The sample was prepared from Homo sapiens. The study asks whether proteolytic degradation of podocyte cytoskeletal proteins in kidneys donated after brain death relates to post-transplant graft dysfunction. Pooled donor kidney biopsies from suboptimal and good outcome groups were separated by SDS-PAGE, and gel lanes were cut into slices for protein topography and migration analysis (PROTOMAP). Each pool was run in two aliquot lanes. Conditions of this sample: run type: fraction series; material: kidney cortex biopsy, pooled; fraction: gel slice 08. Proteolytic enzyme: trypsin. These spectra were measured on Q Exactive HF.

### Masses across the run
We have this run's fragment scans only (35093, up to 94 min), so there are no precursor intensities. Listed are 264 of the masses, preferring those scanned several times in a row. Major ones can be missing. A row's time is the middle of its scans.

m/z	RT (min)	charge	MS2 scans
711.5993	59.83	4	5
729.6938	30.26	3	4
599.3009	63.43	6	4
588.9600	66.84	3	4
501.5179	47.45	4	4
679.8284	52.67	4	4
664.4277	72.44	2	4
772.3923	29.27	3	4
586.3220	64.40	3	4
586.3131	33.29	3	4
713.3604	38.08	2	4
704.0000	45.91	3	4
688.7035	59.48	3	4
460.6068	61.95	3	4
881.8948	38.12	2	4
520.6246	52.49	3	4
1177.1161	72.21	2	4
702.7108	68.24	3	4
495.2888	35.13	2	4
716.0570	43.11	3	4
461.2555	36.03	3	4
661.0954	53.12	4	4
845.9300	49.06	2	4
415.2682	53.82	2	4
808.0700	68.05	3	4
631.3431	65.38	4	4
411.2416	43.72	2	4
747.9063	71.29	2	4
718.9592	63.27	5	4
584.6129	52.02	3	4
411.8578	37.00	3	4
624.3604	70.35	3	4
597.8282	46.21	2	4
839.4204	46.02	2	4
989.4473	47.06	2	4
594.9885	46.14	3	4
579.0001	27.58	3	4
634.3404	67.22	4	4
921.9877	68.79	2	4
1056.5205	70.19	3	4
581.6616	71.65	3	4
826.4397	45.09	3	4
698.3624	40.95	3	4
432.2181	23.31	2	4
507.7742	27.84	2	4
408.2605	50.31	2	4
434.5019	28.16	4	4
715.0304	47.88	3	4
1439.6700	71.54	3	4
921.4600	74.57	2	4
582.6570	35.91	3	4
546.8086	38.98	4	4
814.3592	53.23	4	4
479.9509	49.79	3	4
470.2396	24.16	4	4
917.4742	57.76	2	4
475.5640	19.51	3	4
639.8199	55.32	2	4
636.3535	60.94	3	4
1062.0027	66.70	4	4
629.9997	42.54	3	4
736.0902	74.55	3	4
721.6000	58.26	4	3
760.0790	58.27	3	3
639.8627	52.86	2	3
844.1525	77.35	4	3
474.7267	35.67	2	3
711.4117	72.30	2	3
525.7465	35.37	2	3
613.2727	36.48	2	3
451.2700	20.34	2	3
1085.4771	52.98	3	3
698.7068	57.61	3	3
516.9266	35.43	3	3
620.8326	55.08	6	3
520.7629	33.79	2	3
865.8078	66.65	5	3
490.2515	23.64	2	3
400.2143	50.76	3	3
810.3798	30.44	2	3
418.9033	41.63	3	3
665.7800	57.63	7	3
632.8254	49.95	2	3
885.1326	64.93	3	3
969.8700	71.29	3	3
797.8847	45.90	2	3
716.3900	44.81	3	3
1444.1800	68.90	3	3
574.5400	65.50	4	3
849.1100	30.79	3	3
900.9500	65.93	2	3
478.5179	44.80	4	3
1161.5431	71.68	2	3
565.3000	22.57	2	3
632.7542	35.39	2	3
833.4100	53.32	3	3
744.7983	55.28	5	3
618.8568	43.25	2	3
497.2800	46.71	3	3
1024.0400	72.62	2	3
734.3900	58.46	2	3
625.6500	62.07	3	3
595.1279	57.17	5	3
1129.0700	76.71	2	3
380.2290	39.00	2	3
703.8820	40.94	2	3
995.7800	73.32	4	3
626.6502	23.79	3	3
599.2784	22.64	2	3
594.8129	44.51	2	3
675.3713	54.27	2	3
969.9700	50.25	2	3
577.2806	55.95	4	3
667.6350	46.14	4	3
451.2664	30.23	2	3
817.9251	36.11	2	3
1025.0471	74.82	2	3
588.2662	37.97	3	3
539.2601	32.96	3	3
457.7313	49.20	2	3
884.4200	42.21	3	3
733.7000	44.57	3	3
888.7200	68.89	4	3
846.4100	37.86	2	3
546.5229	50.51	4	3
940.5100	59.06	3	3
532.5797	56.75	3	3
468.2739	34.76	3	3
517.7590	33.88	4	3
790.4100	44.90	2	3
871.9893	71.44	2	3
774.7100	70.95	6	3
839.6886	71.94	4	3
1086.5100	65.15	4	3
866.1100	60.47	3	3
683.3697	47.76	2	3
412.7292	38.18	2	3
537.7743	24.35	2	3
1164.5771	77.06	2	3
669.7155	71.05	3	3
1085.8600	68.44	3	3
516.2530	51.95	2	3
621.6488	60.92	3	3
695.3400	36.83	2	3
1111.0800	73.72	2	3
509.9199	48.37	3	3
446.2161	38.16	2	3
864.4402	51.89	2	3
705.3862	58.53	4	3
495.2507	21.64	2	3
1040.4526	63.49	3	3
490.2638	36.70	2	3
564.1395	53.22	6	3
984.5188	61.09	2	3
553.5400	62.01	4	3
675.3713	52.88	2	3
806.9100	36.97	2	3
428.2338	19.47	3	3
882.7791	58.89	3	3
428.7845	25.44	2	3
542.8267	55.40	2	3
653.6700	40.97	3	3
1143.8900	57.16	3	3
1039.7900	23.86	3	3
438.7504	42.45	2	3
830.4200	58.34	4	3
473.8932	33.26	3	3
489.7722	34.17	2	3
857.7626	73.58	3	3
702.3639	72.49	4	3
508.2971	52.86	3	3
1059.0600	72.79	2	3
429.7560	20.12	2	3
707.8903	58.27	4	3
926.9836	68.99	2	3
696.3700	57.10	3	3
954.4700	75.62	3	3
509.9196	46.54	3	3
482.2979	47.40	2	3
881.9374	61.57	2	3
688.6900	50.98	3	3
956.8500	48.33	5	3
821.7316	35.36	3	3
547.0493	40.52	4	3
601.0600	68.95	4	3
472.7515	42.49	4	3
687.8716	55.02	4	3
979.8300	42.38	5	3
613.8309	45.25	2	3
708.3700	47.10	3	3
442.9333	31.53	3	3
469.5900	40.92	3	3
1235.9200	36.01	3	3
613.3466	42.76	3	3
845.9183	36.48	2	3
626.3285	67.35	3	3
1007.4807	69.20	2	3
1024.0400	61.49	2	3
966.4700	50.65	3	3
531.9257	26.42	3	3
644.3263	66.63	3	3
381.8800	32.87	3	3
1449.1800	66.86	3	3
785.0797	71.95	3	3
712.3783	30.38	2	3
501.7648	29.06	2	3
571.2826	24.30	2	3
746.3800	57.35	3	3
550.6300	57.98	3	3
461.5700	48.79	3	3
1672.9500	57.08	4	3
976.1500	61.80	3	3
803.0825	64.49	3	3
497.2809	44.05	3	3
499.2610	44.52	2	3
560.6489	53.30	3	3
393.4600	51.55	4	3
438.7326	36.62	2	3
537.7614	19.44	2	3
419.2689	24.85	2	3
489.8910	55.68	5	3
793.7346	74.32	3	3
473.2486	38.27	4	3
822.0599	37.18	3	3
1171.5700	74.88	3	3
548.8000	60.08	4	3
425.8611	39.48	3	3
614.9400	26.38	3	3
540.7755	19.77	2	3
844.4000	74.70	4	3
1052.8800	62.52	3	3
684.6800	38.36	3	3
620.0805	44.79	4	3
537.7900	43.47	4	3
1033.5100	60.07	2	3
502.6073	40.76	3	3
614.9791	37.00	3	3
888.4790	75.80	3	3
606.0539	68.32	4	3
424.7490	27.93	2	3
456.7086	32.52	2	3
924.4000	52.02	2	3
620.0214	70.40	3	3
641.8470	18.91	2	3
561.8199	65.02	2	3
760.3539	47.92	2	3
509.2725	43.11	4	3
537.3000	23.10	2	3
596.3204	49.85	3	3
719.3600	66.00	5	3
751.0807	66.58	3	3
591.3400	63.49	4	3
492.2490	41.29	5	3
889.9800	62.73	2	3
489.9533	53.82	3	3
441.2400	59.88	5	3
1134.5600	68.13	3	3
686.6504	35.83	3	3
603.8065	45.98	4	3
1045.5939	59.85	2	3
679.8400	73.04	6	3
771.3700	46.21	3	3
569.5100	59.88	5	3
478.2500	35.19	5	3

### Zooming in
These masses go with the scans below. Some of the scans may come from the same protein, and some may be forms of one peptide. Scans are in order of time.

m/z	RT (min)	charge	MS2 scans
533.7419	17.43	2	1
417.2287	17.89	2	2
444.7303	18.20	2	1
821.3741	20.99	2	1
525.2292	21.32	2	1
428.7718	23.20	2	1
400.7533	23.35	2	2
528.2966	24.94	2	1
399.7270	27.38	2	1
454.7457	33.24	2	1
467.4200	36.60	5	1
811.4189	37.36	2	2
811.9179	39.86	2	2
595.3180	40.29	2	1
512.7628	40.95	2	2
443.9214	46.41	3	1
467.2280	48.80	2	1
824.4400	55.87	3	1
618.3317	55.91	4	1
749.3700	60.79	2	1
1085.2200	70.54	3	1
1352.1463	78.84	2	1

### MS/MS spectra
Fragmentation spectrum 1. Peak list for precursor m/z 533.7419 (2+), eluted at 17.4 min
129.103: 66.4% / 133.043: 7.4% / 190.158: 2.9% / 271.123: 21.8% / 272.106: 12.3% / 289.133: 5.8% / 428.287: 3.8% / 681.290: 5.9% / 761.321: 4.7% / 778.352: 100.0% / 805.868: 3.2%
Best match: C[Carbamidomethyl]KPTC[Carbamidomethyl]SGTR 0.90
Protein: Uromodulin (UMOD, P07911)
Ions assigned: 133.04 a1; 271.12 b2-H2O; 272.11 b2-NH3; 289.13 b2; 681.29 y6; 761.32 y7-NH3; 778.35 y7

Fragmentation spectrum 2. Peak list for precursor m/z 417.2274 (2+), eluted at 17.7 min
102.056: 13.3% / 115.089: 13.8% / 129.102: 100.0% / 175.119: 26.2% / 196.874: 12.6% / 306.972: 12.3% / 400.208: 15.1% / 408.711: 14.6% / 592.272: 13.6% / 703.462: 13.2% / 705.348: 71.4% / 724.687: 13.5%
Best match: KISGSDAR 0.90
Protein: Ribosomal protein S6 kinase alpha-3 (RPS6KA3, P51812)
Ions assigned: 175.12 y1; 408.71 prec-NH3^2; 592.27 y6; 705.35 y7

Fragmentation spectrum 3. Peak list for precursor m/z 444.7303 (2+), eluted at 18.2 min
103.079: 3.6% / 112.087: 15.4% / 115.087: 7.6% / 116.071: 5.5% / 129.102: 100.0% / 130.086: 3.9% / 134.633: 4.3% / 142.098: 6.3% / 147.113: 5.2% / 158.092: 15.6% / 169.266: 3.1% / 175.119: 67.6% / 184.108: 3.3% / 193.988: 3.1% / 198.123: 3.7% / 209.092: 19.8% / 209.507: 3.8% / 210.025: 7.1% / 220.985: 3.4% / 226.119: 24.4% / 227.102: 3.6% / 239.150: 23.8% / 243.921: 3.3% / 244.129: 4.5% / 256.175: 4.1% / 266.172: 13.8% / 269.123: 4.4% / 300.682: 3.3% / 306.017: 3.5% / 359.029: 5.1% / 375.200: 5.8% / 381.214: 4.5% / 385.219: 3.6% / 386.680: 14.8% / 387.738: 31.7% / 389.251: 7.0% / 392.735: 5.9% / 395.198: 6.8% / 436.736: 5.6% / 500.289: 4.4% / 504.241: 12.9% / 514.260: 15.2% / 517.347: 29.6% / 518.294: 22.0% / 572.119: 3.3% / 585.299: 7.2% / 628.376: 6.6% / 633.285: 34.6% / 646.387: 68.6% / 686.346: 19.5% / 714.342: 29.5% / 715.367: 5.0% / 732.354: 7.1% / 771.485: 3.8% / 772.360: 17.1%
Best match: VREEAER 0.99
Protein: Ensconsin (MAP7, Q14244)
Ions assigned: 112.09 imm(R-NH3); 158.09 y1-NH3; 175.12 y1; 239.15 b2-NH3; 256.18 b2; 375.20 y3; 385.22 b3; 386.68 y6-NH3^2; 395.20 y6^2; 504.24 y4; 514.26 b4; 585.30 b5; 633.29 y5; 686.35 a6; 714.34 b6; 772.36 y6-NH3

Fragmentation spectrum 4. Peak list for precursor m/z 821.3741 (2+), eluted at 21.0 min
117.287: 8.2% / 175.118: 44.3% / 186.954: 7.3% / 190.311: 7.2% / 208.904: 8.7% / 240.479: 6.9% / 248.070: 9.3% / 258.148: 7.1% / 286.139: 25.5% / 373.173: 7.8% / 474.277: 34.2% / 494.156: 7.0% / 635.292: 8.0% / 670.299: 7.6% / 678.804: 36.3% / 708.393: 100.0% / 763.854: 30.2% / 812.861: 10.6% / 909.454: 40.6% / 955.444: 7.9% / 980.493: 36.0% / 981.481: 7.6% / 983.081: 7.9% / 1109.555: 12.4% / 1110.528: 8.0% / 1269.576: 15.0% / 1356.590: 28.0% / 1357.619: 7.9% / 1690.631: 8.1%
Best match: DGISC[Carbamidomethyl]EASNPHGNKR 0.99
Protein: Basal cell adhesion molecule (BCAM, P50895)
Ions assigned: 175.12 y1; 248.07 internal SC[Carbamidomethyl]; 258.15 a3; 286.14 b3; 373.17 b4; 474.28 y4; 635.29 y11^2; 670.30 y12-NH3^2; 678.80 y12^2; 708.39 y6; 763.85 y14^2; 812.86 prec-NH3^2; 909.45 y8; 980.49 y9; 1109.56 y10; 1269.58 y11; 1356.59 y12

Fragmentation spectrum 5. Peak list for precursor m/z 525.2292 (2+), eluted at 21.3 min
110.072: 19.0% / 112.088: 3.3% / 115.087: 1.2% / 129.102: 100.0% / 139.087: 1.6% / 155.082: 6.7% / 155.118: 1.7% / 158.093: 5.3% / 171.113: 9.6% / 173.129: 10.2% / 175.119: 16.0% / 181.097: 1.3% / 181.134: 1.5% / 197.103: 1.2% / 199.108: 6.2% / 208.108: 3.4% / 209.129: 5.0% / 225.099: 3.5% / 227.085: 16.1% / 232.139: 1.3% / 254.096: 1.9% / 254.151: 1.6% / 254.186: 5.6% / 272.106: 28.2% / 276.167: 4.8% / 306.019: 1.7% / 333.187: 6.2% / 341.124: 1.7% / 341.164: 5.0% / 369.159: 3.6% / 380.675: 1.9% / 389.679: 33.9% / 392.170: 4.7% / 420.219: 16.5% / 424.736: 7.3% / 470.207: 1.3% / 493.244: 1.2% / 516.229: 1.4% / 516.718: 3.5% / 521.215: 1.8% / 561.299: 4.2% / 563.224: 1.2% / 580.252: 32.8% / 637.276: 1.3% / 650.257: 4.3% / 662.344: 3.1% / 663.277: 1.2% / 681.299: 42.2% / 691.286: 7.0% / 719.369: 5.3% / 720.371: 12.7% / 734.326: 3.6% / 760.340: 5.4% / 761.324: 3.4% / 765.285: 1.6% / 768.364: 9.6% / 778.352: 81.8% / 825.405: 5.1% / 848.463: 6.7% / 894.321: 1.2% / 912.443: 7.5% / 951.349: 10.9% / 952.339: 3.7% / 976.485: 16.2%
Relative to scan 1, this peptide measures about 17.03 Da lighter. The peaks in common include scan 1's y6 and y7. Moved by the same mass: scan 1's b2 to 272.11.
Best match: C[Pyro-carbamidomethyl]KPTC[Carbamidomethyl]SGTR 0.75
Protein: Uromodulin (UMOD, P07911), if the peptide is right
Ions assigned: 112.09 imm(R-NH3); 158.09 y1-NH3; 171.11 internal PT-CO; 175.12 y1; 181.10 internal PT-H2O; 199.11 internal PT; 254.10 b2-H2O; 272.11 b2; 276.17 y2; 333.19 y3; 341.16 a3; 369.16 b3; 380.68 y7-H2O^2; 389.68 y7^2; 420.22 y4; 470.21 b4; 516.72 prec-NH3^2; 563.22 y5-NH3; 580.25 y5; 681.30 y6; 760.34 y7-H2O; 761.32 y7-NH3; 778.35 y7

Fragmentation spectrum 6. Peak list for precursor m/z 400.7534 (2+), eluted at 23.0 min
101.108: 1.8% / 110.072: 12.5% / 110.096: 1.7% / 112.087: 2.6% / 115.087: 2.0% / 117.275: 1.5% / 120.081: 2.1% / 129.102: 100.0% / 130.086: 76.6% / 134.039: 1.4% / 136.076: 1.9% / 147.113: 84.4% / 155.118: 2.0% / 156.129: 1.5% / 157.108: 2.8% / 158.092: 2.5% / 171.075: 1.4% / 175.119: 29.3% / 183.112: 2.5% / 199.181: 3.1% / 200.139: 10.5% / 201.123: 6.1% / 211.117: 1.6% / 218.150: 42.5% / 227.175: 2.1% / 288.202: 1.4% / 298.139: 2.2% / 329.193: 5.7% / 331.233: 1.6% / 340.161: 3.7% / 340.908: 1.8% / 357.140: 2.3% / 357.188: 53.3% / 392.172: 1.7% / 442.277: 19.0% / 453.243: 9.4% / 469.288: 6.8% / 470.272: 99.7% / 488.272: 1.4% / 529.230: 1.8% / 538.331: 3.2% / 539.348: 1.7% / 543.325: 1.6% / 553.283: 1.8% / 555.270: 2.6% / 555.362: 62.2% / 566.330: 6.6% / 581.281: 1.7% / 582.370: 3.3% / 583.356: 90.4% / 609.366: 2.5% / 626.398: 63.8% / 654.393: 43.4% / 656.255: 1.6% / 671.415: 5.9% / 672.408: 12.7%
Best match: RAEILAK 0.60
Protein: Delta-1-pyrroline-5-carboxylate dehydrogenase, mitochondrial (ALDH4A1, P30038), if the peptide is right
Ions assigned: 101.11 imm(K); 112.09 imm(R-NH3); 129.10 y1-H2O; 130.09 y1-NH3; 147.11 y1; 199.18 internal IL-CO; 200.14 y2-H2O; 201.12 y2-NH3; 211.12 b2-NH3; 218.15 y2; 227.18 internal IL; 329.19 a3; 331.23 y3; 340.16 b3-NH3; 357.19 b3; 442.28 a4; 453.24 b4-NH3; 470.27 b4; 555.36 a5; 566.33 b5-NH3; 583.36 b5; 626.40 a6; 654.39 b6

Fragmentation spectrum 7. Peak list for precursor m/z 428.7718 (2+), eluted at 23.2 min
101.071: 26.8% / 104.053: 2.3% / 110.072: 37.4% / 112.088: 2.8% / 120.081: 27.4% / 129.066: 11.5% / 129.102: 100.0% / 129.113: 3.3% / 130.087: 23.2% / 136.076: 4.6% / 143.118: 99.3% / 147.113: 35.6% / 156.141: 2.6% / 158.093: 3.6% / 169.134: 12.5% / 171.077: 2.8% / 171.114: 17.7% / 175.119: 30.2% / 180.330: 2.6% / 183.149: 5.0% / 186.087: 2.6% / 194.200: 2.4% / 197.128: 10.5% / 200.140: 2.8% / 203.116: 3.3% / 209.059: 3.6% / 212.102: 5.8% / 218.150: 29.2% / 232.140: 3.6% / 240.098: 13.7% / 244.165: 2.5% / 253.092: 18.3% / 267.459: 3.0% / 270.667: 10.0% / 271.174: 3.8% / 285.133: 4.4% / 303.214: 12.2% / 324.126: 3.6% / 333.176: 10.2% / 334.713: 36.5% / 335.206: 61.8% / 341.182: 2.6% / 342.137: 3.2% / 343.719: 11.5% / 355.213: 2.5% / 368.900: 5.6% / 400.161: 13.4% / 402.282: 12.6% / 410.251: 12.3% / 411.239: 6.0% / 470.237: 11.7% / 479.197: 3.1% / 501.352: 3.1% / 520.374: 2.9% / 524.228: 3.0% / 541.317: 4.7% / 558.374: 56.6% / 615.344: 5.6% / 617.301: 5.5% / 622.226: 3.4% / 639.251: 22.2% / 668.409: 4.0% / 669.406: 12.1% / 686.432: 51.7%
Best match: GIQGVVRK 0.90; GLQGVVRK 0.10
The I/L forms fit the peaks equally well.
Protein: Protein EFR3 homolog A (EFR3A, Q14156) (or a close relative)
Ions assigned (top candidate): 101.07 imm(Q); 112.09 imm(R-NH3); 129.10 y1-H2O; 129.11 imm(R); 130.09 y1-NH3; 143.12 a2; 147.11 y1; 158.09 internal QG-CO; 171.11 b2; 186.09 internal QG; 271.17 a3; 303.21 y2; 335.21 y6-NH3^2; 343.72 y6^2; 402.28 y3; 501.35 y4; 558.37 y5; 669.41 y6-NH3; 686.43 y6

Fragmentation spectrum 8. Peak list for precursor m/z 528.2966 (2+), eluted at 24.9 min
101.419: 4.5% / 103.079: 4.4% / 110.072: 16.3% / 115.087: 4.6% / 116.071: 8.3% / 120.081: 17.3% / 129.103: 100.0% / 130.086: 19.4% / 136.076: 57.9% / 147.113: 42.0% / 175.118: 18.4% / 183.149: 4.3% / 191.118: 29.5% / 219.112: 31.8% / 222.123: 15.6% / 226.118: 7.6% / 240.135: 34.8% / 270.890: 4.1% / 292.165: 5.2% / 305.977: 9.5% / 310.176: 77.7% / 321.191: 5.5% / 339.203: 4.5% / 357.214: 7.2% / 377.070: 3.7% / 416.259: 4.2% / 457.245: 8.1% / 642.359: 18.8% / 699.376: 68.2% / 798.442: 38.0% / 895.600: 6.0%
Best match: EKVGPELQR 0.99
Protein: Xaa-Pro aminopeptidase 2 (XPNPEP2, O43895)
Ions assigned: 175.12 y1; 240.14 b2-H2O; 339.20 b3-H2O; 357.21 b3; 416.26 y3; 642.36 y5; 699.38 y6; 798.44 y7

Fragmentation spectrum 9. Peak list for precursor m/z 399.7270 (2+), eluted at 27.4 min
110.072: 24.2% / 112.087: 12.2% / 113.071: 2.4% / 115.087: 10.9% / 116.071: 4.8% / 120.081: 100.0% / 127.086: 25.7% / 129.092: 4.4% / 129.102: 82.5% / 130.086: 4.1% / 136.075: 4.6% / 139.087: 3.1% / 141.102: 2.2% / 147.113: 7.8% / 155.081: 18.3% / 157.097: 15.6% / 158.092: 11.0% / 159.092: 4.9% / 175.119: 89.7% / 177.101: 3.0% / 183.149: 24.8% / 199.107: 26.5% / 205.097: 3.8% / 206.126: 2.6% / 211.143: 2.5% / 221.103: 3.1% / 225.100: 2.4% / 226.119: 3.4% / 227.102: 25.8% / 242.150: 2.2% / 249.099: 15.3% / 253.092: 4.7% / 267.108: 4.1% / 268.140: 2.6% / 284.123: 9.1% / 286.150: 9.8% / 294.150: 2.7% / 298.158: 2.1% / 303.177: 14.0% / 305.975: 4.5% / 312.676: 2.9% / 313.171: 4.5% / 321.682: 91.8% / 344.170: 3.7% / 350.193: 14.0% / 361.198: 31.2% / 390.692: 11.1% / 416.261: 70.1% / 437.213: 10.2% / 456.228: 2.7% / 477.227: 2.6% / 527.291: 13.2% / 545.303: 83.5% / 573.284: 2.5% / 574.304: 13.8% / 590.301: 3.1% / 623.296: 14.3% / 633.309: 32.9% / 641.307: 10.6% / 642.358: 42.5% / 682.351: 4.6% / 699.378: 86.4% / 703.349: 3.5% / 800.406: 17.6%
Against scan 8, this peptide measures about 257.14 Da lighter. Recurring here: that scan's y1, y3, y5 and y6.
Best match: VGPELQR 0.99
Protein: Xaa-Pro aminopeptidase 2 (XPNPEP2, O43895)
Ions assigned: 112.09 imm(R-NH3); 127.09 internal GP-CO; 129.10 a2; 139.09 b2-H2O; 155.08 internal GP; 157.10 b2; 158.09 y1-NH3; 175.12 y1; 199.11 internal PE-CO; 227.10 internal PE; 242.15 internal LQ; 284.12 internal GPE; 286.15 y2-NH3; 303.18 y2; 312.68 y5-H2O^2; 313.17 y5-NH3^2; 321.68 y5^2; 350.19 y6^2; 416.26 y3; 527.29 y4-H2O; 545.30 y4; 642.36 y5; 682.35 y6-NH3; 699.38 y6

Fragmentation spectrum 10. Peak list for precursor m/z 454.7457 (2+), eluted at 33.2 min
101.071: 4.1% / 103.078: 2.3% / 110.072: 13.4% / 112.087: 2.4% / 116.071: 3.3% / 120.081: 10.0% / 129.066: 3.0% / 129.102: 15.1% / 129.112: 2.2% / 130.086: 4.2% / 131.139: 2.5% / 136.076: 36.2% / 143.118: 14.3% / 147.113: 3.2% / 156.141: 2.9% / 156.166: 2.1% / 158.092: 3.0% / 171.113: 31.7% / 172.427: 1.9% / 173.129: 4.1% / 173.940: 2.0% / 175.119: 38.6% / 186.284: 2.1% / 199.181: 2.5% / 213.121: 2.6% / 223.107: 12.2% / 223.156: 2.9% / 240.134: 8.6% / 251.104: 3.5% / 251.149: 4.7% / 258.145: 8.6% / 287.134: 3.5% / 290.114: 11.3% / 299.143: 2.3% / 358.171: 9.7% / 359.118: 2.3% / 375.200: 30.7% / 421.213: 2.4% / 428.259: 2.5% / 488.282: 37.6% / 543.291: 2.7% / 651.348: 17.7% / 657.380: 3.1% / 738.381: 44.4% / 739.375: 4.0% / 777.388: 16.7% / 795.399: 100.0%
Best match: IGSYLAER 0.99
Protein: Protein EFR3 homolog A (EFR3A, Q14156)
Ions assigned: 112.09 imm(R-NH3); 129.11 imm(R); 136.08 imm(Y); 143.12 a2; 158.09 y1-NH3; 171.11 b2; 175.12 y1; 223.11 internal SY-CO; 240.13 b3-H2O; 251.10 internal SY; 258.15 b3; 287.13 y2-NH3; 358.17 y3-NH3; 375.20 y3; 421.21 b4; 488.28 y4; 651.35 y5; 738.38 y6; 777.39 y7-H2O; 795.40 y7

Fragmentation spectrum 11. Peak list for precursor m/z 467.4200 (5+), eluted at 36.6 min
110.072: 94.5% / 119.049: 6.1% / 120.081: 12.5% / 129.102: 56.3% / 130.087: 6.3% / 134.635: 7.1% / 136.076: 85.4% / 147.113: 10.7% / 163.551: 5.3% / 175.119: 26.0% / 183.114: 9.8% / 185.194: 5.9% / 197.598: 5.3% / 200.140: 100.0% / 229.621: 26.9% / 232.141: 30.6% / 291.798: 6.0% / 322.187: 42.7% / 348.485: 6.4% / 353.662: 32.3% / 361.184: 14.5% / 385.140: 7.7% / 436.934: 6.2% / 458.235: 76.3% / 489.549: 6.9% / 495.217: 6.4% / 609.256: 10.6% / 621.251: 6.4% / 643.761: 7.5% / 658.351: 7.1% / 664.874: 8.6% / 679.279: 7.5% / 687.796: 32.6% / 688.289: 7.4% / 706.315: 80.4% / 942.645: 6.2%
Best match: KDDRDASFHC[Carbamidomethyl]AAHYSLPEGR selected as M+1 0.90
Protein: Basal cell adhesion molecule (BCAM, P50895)
Ions assigned: 110.07 imm(H); 120.08 imm(F); 136.08 imm(Y); 175.12 y1; 229.62 y4^2; 232.14 y2; 361.18 y3; 458.24 y4; 643.76 b11-NH3^2; 658.35 y6; 679.28 b12-NH3^2; 687.80 b12^2

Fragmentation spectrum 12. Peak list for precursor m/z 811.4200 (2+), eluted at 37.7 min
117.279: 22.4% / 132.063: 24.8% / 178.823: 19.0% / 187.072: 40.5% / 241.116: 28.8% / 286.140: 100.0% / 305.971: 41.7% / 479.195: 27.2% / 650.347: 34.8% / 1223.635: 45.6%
Best match: DAVITSNGTLPDKYK 0.90
Protein: Alpha-aminoadipic semialdehyde synthase, mitochondrial (AASS, Q9UDR5)
Ions assigned: 187.07 b2; 286.14 b3; 650.35 y5; 1223.64 y11

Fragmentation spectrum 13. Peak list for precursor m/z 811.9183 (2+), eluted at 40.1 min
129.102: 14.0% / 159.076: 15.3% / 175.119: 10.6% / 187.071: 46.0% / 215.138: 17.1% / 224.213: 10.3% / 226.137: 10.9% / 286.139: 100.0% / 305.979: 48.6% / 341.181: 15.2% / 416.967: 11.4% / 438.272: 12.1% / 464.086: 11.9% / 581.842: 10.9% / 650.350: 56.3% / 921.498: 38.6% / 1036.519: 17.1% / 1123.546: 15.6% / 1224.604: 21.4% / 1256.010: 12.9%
Compared with scan 12, this peptide measures about 1.00 Da heavier. The peaks in common include scan 12's b2, b3 and y5. Moved by the same mass: that scan's y11 to 1224.60.
Best match: DAVITSN[Deamidated]GTLPDKYK 0.99
Protein: Alpha-aminoadipic semialdehyde synthase, mitochondrial (AASS, Q9UDR5)
Ions assigned: 129.10 y1-H2O; 159.08 a2; 187.07 b2; 215.14 internal IT; 286.14 b3; 341.18 internal PDK; 438.27 y3; 650.35 y5; 921.50 y8; 1036.52 y9; 1123.55 y10; 1224.60 y11

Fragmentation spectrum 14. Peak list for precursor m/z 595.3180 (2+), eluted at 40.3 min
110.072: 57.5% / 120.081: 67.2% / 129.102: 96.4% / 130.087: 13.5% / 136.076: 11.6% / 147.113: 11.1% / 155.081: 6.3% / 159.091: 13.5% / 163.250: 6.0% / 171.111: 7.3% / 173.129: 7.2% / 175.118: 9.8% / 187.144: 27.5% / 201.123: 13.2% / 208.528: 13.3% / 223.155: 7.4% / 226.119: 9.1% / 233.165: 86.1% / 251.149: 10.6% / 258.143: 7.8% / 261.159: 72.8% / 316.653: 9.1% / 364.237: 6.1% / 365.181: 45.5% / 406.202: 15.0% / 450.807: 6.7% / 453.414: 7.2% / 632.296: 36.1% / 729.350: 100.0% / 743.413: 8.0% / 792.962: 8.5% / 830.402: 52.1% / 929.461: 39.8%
Best match: LFVTPPEGSSR 0.90
Protein: Ensconsin (MAP7, Q14244)
Ions assigned: 120.08 imm(F); 173.13 internal VT-CO; 175.12 y1; 201.12 internal VT; 233.17 a2; 261.16 b2; 316.65 y6^2; 365.18 y7^2; 406.20 y4; 632.30 y6; 729.35 y7; 830.40 y8; 929.46 y9

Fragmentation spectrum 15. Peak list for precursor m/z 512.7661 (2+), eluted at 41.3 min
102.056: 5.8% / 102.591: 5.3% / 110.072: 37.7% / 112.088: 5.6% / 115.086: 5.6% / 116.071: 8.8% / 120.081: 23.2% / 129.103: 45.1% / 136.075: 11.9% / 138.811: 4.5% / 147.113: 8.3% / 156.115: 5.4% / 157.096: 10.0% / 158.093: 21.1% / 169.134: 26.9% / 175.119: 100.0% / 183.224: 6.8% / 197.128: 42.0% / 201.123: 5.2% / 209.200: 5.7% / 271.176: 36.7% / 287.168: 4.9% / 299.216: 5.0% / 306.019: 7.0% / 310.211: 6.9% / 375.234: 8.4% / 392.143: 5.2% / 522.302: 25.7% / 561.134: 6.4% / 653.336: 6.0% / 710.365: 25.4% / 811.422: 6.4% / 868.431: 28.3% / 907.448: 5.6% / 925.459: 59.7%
Best match: VGGTGMFTVR 0.99
Protein: Uromodulin (UMOD, P07911)
Ions assigned: 112.09 imm(R-NH3); 120.08 imm(F); 129.10 a2; 157.10 b2; 158.09 y1-NH3; 175.12 y1; 201.12 internal TV; 375.23 y3; 522.30 y4; 653.34 y5; 710.37 y6; 811.42 y7; 868.43 y8; 907.45 y9-H2O; 925.46 y9

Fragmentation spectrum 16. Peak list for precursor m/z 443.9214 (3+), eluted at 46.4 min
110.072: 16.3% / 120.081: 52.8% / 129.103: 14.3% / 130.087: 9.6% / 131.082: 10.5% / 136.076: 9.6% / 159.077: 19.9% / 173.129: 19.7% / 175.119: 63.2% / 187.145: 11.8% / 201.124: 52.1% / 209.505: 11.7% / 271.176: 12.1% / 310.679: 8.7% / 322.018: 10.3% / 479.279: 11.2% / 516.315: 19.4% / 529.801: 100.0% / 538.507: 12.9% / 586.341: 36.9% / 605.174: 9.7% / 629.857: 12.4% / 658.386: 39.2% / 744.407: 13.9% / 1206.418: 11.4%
Best match: ASLTGRLDEVLR 0.99
Protein: Signal transducer and activator of transcription 6 (STAT6, P42226)
Ions assigned: 131.08 a2; 159.08 b2; 173.13 internal SL-CO; 175.12 y1; 201.12 internal SL; 271.18 y2-NH3; 479.28 y8^2; 516.32 y4; 529.80 y9^2; 629.86 y11^2

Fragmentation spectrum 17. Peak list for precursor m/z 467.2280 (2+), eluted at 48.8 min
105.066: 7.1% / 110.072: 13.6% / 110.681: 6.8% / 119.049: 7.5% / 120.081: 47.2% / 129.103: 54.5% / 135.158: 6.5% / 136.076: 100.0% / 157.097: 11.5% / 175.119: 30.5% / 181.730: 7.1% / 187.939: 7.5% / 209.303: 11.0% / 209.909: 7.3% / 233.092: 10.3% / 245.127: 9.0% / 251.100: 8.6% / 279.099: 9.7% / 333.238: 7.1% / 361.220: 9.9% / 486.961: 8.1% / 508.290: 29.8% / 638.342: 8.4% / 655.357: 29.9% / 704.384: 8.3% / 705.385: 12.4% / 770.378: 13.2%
Best match: YDFFVSR 0.99
Protein: Protein EFR3 homolog A (EFR3A, Q14156) (or a close relative)
Ions assigned: 120.08 imm(F); 136.08 imm(Y); 175.12 y1; 245.13 y2-NH3; 251.10 a2; 279.10 b2; 361.22 y3; 508.29 y4; 655.36 y5; 770.38 y6

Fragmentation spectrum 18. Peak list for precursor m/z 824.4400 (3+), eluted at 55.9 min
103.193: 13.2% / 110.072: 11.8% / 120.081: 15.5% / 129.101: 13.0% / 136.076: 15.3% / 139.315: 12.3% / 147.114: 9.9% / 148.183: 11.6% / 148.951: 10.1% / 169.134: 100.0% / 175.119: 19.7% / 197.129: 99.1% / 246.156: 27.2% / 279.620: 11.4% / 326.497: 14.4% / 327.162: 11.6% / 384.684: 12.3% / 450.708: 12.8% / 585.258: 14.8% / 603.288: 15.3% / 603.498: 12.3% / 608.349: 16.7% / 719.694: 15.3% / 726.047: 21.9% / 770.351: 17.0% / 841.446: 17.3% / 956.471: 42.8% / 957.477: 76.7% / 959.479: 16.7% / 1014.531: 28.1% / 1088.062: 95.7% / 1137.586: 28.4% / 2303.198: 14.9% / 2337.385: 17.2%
Best match: VPVFGTSTHTLDISQLGDLGTRR selected as M+1 0.90
Protein: Protein EFR3 homolog A (EFR3A, Q14156)
Ions assigned: 110.07 imm(H); 120.08 imm(F); 169.13 a2; 175.12 y1; 197.13 b2; 608.35 y11^2; 841.45 y15^2; 1014.53 y19^2; 1088.06 y20^2; 1137.59 y21^2

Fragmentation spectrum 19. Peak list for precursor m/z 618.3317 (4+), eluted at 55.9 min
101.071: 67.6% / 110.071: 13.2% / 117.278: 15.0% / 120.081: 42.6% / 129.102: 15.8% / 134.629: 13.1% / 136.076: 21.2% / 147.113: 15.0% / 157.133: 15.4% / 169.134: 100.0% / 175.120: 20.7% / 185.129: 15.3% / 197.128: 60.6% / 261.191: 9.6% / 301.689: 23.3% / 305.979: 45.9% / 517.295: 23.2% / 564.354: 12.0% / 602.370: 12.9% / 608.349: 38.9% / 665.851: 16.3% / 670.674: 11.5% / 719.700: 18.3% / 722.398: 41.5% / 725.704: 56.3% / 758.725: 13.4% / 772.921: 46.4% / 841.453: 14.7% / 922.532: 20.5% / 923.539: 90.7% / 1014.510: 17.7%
Best match: VPVFGTSTHTLDISQLGDLGTRR 0.90
Protein: Protein EFR3 homolog A (EFR3A, Q14156)
Ions assigned: 101.07 imm(Q); 110.07 imm(H); 120.08 imm(F); 169.13 a2; 175.12 y1; 197.13 b2; 301.69 y5^2; 602.37 y5; 608.35 y11^2; 665.85 y12^2; 722.40 y13^2; 725.70 y20^3; 758.73 y21^3; 772.92 y14^2; 841.45 y15^2; 1014.51 y19^2

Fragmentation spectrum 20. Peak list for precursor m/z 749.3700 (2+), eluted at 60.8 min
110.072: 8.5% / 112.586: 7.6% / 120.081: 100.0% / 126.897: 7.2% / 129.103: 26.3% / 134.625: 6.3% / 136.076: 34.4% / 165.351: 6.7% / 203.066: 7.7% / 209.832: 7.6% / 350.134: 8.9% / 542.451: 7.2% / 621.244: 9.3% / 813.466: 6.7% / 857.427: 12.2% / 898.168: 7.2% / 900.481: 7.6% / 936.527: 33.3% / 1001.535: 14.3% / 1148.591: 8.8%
Best match: SDFFTSFYDKLK 0.90
Protein: Poly(A) polymerase alpha (PAPOLA, P51003)
Ions assigned: 120.08 imm(F); 129.10 y1-H2O; 136.08 imm(Y); 203.07 b2; 350.13 b3; 813.47 y6; 900.48 y7; 1001.54 y8; 1148.59 y9

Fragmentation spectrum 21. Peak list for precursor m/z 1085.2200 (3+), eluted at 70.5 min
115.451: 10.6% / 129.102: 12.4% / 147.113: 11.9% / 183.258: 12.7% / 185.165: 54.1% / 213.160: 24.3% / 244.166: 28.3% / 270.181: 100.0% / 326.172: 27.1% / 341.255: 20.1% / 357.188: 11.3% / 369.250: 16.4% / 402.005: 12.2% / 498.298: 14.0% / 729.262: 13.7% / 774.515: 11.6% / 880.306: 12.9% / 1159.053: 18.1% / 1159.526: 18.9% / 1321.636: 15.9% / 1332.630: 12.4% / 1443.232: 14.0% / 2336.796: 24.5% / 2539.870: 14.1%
Best match: no confident match

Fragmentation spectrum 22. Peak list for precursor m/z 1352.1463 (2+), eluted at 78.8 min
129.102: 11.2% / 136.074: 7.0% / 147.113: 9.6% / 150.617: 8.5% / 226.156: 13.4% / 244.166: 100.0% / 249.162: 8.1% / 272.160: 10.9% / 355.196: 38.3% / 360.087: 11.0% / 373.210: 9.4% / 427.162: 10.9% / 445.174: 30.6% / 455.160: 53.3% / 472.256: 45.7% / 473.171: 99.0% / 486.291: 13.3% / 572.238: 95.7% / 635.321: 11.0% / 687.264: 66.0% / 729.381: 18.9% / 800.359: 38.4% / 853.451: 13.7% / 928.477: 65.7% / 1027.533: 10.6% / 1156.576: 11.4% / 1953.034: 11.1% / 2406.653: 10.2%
Best match: C[Pyro-carbamidomethyl]ESLVDIYSQLQQEVGAAGGELEPK 0.70
Protein: Signal transducer and activator of transcription 6 (STAT6, P42226), if the peptide is right
Ions assigned: 129.10 y1-H2O; 136.07 imm(Y); 147.11 y1; 226.16 y2-H2O; 244.17 y2; 355.20 y3-H2O; 360.09 b3; 373.21 y3; 445.17 a4; 455.16 b4-H2O; 473.17 b4; 486.29 y4; 572.24 b5; 687.26 b6; 729.38 y7; 800.36 b7; 853.45 y9-H2O; 928.48 y10; 1027.53 y11; 1156.58 y12

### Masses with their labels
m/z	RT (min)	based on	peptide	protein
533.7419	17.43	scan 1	C[Carbamidomethyl]KPTC[Carbamidomethyl]SGTR	UMOD
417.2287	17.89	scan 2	KISGSDAR	RPS6KA3
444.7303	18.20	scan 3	VREEAER	MAP7
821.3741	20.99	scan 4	DGISC[Carbamidomethyl]EASNPHGNKR	BCAM
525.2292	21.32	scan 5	C[Pyro-carbamidomethyl]KPTC[Carbamidomethyl]SGTR (uncertain)	UMOD, if the peptide is right
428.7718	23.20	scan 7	GIQGVVRK	EFR3A (or a close relative)
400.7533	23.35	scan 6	RAEILAK (uncertain)	ALDH4A1, if the peptide is right
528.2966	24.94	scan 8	EKVGPELQR	XPNPEP2
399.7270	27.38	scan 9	VGPELQR	XPNPEP2
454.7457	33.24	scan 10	IGSYLAER	EFR3A
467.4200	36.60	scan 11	KDDRDASFHC[Carbamidomethyl]AAHYSLPEGR selected as M+1	BCAM
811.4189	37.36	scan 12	DAVITSNGTLPDKYK	AASS
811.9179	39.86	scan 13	DAVITSN[Deamidated]GTLPDKYK	AASS
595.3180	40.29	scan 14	LFVTPPEGSSR	MAP7
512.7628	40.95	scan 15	VGGTGMFTVR	UMOD
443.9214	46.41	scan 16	ASLTGRLDEVLR	STAT6
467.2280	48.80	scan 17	YDFFVSR	EFR3A (or a close relative)
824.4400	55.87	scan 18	VPVFGTSTHTLDISQLGDLGTRR selected as M+1	EFR3A
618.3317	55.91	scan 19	VPVFGTSTHTLDISQLGDLGTRR	EFR3A
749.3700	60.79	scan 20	SDFFTSFYDKLK	PAPOLA
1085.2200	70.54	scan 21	unassigned	-
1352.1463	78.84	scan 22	C[Pyro-carbamidomethyl]ESLVDIYSQLQQEVGAAGGELEPK (uncertain)	STAT6, if the peptide is right

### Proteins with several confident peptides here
- Scans 1 and 15: 2 peptides of Uromodulin (UMOD, P07911). These scans cover residues 450-459 and 578-586 of its 640 residues. Scan 5 may belong here too.
- Scans 3 and 14: 2 peptides of Ensconsin (MAP7, Q14244). These scans cover residues 274-284 and 574-580 of its 749 residues.
- Scans 4 and 11: 2 peptides of Basal cell adhesion molecule (BCAM, P50895). These scans cover residues 228-247 and 518-532 of its 628 residues.
- Scans 7, 10, 17, 18 and 19: 4 peptides of Protein EFR3 homolog A (EFR3A, Q14156). These scans cover residues 54-61, 140-146, 171-178 and 409-431 of its 821 residues. 2 of the peptides could also come from a close relative.
- Scans 8 and 9: 2 peptides of Xaa-Pro aminopeptidase 2 (XPNPEP2, O43895). These scans cover residues 623-631 of its 674 residues.